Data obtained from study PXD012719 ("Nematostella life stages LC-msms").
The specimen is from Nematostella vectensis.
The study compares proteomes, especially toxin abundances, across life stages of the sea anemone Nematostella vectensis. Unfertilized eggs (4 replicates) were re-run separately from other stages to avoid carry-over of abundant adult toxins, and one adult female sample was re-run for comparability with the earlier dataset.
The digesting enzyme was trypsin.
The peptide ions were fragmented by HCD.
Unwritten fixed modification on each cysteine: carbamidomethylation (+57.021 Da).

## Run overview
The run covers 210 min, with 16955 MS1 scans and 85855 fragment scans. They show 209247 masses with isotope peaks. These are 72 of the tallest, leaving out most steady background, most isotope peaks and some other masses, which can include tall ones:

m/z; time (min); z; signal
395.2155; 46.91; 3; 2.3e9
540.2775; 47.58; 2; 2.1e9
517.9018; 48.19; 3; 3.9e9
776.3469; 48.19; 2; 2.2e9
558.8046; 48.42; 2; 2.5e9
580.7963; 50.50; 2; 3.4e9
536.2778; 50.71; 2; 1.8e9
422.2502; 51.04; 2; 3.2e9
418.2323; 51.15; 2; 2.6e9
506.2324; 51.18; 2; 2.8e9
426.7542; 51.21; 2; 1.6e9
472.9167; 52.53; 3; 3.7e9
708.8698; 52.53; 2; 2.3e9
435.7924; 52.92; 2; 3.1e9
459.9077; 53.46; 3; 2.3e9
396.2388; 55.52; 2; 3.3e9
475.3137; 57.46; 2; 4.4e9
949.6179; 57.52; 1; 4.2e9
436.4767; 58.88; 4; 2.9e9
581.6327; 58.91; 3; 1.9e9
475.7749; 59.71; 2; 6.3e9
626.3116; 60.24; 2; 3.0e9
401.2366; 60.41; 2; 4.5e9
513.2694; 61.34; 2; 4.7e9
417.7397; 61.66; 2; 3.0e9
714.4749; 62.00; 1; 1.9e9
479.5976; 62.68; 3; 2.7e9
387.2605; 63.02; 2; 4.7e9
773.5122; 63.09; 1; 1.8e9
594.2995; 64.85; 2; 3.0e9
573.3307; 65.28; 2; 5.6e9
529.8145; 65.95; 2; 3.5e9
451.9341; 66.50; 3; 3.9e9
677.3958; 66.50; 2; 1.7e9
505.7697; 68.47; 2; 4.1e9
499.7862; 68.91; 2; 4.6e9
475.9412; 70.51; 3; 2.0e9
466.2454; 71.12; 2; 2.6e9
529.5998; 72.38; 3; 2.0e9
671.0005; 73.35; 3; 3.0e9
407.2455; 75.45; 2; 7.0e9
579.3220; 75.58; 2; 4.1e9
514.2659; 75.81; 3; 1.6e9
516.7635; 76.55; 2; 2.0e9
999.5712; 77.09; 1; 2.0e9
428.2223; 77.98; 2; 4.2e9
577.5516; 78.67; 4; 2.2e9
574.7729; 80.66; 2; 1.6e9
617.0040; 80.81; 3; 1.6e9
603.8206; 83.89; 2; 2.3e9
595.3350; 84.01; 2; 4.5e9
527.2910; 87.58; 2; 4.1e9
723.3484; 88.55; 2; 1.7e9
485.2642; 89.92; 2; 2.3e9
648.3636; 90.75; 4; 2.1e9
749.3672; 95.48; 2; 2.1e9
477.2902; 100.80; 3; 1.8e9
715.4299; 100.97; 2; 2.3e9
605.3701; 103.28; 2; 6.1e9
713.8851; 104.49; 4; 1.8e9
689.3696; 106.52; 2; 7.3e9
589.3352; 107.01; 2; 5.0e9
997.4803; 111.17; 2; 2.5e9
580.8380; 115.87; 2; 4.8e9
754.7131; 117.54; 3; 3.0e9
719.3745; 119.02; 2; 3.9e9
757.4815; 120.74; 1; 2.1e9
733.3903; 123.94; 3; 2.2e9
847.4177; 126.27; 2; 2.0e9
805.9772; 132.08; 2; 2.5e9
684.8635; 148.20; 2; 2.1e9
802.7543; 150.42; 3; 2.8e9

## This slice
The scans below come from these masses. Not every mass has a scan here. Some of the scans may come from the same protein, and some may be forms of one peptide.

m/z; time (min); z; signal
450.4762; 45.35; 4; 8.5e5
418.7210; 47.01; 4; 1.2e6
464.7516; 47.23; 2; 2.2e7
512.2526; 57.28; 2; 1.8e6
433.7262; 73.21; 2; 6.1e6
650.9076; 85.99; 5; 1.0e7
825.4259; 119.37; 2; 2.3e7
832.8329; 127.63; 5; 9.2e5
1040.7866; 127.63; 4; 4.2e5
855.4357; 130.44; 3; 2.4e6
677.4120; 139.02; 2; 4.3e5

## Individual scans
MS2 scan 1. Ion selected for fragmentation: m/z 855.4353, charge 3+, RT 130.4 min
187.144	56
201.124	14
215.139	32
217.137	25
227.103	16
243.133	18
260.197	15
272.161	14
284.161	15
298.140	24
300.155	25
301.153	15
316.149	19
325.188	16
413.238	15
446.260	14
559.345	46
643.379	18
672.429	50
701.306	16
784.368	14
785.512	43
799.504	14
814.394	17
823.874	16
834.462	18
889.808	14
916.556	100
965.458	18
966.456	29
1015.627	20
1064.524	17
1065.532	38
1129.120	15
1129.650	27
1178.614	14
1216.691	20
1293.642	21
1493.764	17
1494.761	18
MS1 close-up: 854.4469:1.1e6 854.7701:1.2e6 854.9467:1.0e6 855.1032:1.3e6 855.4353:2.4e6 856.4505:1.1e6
Candidate: no reliable match

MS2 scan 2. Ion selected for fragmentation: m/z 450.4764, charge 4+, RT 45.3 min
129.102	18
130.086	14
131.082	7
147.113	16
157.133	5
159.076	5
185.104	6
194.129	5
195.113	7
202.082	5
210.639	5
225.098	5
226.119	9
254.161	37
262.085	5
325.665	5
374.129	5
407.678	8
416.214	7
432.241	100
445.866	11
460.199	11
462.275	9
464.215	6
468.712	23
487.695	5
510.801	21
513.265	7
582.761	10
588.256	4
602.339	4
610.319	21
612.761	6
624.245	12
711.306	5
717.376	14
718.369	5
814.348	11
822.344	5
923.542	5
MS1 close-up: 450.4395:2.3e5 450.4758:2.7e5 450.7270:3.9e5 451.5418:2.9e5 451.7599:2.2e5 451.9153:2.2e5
Candidate: PQSHLSNGDPRPPPGDK
Match probability: 90%
Explained peaks:
y1-H2O+: 129.102
y1-NH3+: 130.086
y1+: 147.113
int PP: 195.113
int SN: 202.082
int SH: 225.098
b2+: 226.119
int PR: 254.161
b6++: 325.665
int SNGD: 374.129
y4+: 416.214
y8++: 432.241
b9-NH3++: 460.199
int PPPGD: 464.215
b9++: 468.712
y5+: 513.265
int PRPPPG: 602.339
y6+: 610.319

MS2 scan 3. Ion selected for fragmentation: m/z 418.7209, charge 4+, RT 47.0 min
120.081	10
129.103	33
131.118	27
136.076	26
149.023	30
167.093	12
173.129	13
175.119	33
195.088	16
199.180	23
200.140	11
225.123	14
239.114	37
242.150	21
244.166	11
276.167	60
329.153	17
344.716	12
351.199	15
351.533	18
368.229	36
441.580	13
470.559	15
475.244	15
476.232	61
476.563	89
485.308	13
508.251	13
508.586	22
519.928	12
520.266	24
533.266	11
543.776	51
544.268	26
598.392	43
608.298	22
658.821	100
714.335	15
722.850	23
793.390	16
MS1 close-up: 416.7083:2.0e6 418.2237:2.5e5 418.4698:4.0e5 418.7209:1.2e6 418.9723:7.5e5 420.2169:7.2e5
Candidate: ILQTEHRPYGAETR isolated at M+1
Match probability: 99%
Explained peaks:
Imm-Y: 136.076
y1+: 175.119
a2+: 199.180
y2+: 276.167
y8++: 475.244
y13+++: 519.928
int EHRP: 520.266
y5+: 533.266
y9++: 543.776
y10++: 608.298
y11++: 658.821
y12-NH3++: 714.335
y12++: 722.850
y7+: 793.390

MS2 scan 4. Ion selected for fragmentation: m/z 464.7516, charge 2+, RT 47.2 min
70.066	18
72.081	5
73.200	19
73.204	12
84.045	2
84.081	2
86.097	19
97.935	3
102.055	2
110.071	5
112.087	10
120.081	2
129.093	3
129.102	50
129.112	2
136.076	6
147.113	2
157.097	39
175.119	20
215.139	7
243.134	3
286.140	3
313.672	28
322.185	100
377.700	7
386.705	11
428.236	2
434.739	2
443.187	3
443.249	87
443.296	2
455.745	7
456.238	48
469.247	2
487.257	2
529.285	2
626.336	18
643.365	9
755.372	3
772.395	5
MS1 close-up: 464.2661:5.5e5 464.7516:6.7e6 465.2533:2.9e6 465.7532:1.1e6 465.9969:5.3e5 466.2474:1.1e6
Candidate: GVEAHLFR
Match probability: 70%
Other candidates: anything else (confidence 30%)
Explained peaks:
Imm-V: 72.081
Imm-E-H2O: 84.045
Imm-L/I: 86.097
Imm-E: 102.055
Imm-H: 110.071
Imm-R-NH3: 112.087
Imm-F: 120.081
a2+: 129.102
Imm-R: 129.112
b2+: 157.097
y1+: 175.119
b3+: 286.140
y5-NH3++: 313.672
y2+: 322.185
b7++: 377.700
y6++: 386.705
precursor-H2O++: 455.745
precursor-NH3++: 456.238
y5-NH3+: 626.336
y5+: 643.365
y6-NH3+: 755.372
y6+: 772.395

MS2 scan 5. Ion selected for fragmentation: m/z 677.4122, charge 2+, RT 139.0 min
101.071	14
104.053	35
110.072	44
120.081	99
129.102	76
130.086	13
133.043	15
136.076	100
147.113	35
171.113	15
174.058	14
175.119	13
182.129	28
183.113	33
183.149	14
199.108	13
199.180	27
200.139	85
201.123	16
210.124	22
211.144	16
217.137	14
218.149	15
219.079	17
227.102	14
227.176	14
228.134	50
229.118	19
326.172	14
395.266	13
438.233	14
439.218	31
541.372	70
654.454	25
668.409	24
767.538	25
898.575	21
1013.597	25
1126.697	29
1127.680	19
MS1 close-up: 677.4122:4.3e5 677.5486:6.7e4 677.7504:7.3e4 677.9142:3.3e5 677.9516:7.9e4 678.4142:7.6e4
Candidate: QVIDMLLPLLAK
Match probability: 99%
Explained peaks:
a1+: 101.071
Imm-M: 104.053
y1-H2O+: 129.102
y1-NH3+: 130.086
y1+: 147.113
int LP-CO: 183.149
int LL-CO: 199.180
a2+: 200.139
y2-NH3+: 201.123
b2-H2O+: 210.124
int LP: 211.144
y2+: 218.149
int LL: 227.176
b2+: 228.134
int ID: 229.118
int PLLA: 395.266
b4-H2O+: 438.233
b4-NH3+: 439.218
y5+: 541.372
y6+: 654.454
precursor-H2O++: 668.409
y7+: 767.538
y8+: 898.575
y9+: 1013.597
y10+: 1126.697

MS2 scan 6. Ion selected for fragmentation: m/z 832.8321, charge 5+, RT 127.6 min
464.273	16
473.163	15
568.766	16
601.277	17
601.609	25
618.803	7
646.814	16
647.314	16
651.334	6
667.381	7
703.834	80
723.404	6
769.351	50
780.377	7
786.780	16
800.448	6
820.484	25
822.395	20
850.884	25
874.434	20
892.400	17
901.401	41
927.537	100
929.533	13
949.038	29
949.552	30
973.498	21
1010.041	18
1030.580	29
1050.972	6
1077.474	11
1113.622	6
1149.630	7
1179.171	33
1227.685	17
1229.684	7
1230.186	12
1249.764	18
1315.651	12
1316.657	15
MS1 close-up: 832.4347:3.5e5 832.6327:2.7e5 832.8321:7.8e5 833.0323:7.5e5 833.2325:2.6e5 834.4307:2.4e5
Candidate: ARPCTHVAQDVGNMYTPSLYGSLVSLLNSVPASQLAGKR isolated at M+2
Match probability: 90%
Explained peaks:
y9++: 464.273
b10++: 568.766
b16+++: 601.277
b16+++ isotope: 601.609
b12++: 646.814
b12++ isotope: 647.314
b13++: 703.834
b14++: 769.351
y16++: 820.484
b7+: 822.395
b15++: 850.884
b16-H2O++: 892.400
b16++: 901.401
y9+: 927.537
y19++: 949.038
y20++: 1030.580
y11+: 1113.622
y23++: 1179.171
y12+: 1227.685
y24++: 1229.684
y24++ isotope: 1230.186

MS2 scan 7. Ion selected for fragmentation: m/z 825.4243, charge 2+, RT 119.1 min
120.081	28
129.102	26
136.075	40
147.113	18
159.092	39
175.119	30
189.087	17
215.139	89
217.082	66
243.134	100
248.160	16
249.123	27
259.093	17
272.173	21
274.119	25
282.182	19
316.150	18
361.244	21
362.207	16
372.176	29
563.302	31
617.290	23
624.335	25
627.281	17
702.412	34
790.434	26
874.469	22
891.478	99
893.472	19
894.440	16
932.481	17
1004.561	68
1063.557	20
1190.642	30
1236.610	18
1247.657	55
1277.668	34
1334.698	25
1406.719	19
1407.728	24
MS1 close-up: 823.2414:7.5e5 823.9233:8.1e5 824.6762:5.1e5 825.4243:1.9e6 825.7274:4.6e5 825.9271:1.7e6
Candidate: SEVSPSDFVATLELR
Match probability: 90%
Explained peaks:
Imm-F: 120.081
y1+: 175.119
a2+: 189.087
b2+: 217.082
b3+: 316.150
int PSDFVA: 617.290
y11++: 624.335
y6+: 702.412
y11+: 1247.657
y12+: 1334.698
Probable second peptide in the scan: IEESWITNLSDLTK (2+, m/z 824.93): y1+ 147.113, b2+ 243.134, y2+ 248.160, y3+ 361.244, b3+ 372.176, y5+ 563.302, y7+ 790.434, y8+ 891.478, y9+ 1004.561, y10+ 1190.642, y11+ 1277.668, y12+ 1406.719

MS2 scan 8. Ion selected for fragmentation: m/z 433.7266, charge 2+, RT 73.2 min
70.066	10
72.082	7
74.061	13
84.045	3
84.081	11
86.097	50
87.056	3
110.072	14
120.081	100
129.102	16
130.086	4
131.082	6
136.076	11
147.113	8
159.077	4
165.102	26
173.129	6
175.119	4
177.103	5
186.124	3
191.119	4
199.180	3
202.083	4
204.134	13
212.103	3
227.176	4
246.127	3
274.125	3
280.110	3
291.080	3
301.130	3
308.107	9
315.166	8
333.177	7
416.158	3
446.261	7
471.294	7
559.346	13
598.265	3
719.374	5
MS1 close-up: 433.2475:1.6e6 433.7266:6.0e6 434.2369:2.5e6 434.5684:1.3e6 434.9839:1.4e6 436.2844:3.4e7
Candidate: FCLLEGK
Match probability: 99%
Explained peaks:
Imm-E-H2O: 84.045
Imm-K-NH3: 84.081
Imm-L/I: 86.097
Imm-F: 120.081
y1-H2O+: 129.102
y1-NH3+: 130.086
y1+: 147.113
y2-H2O+: 186.124
int LL-CO: 199.180
y2+: 204.134
int LL: 227.176
a2+: 280.110
b2+: 308.107
y3-H2O+: 315.166
y3+: 333.177
y4+: 446.261
y5+: 559.346
y6+: 719.374

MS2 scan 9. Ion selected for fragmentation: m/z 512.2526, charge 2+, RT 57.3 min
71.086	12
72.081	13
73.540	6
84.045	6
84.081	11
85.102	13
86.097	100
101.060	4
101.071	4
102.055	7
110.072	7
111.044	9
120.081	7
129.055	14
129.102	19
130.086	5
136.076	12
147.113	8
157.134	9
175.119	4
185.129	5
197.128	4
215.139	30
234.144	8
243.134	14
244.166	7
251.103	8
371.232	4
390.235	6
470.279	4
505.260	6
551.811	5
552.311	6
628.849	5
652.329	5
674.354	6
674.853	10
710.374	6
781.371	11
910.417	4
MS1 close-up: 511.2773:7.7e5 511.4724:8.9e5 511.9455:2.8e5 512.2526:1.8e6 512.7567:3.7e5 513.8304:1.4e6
Candidate: LEEFDGVSK
Match probability: 99%
Explained peaks:
Imm-V: 72.081
Imm-E-H2O: 84.045
Imm-K-NH3: 84.081
Imm-L/I: 86.097
Imm-E: 102.055
Imm-F: 120.081
y1-H2O+: 129.102
y1-NH3+: 130.086
y1+: 147.113
a2+: 215.139
y2+: 234.144
b2+: 243.134
y4+: 390.235
y5+: 505.260
y6+: 652.329
y7+: 781.371
y8+: 910.417

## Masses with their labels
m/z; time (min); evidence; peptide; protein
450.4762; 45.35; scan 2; PQSHLSNGDPRPPPGDK; Glutathione S-transferase omega (A7SEA2)
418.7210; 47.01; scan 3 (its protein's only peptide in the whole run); ILQTEHRPYGAETR isolated at M+1; Huntingtin (A7RGU1) (rests on one peptide)
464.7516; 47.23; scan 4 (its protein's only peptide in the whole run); GVEAHLFR (uncertain); PH domain-containing protein (A7TAE6), if the peptide is right (rests on one peptide)
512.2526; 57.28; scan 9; LEEFDGVSK; Hydroxymethylglutaryl-CoA synthase (A7SJQ1)
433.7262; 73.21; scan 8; FCLLEGK; Glutathione S-transferase omega (A7SEA2)
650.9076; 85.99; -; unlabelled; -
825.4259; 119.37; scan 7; SEVSPSDFVATLELR; Hydroxymethylglutaryl-CoA synthase (A7SJQ1)
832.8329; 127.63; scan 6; ARPCTHVAQDVGNMYTPSLYGSLVSLLNSVPASQLAGKR isolated at M+2; Hydroxymethylglutaryl-CoA synthase (A7SJQ1)
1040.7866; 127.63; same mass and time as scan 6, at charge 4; ARPCTHVAQDVGNMYTPSLYGSLVSLLNSVPASQLAGKR isolated at M+2; Hydroxymethylglutaryl-CoA synthase (A7SJQ1)
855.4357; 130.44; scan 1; unlabelled; -
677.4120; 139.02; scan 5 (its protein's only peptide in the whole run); QVIDMLLPLLAK; Huntingtin (A7RGU1) (rests on one peptide)

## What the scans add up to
- Scans 2 and 8: 2 peptides of Glutathione S-transferase omega (NEMVEDRAFT_v1g210927, A7SEA2). These scans cover residues 2-18 and 218-224 of its 277 residues.
- Scans 3 and 5: 2 peptides of Huntingtin (NEMVEDRAFT_v1g196942, A7RGU1). These scans cover residues 1655-1666 and 2074-2087 of its 2788 residues.
- Scans 6, 7 and 9: 3 peptides of Hydroxymethylglutaryl-CoA synthase (NEMVEDRAFT_v1g120697, A7SJQ1). These scans cover residues 35-43, 331-369 and 416-430 of its 470 residues.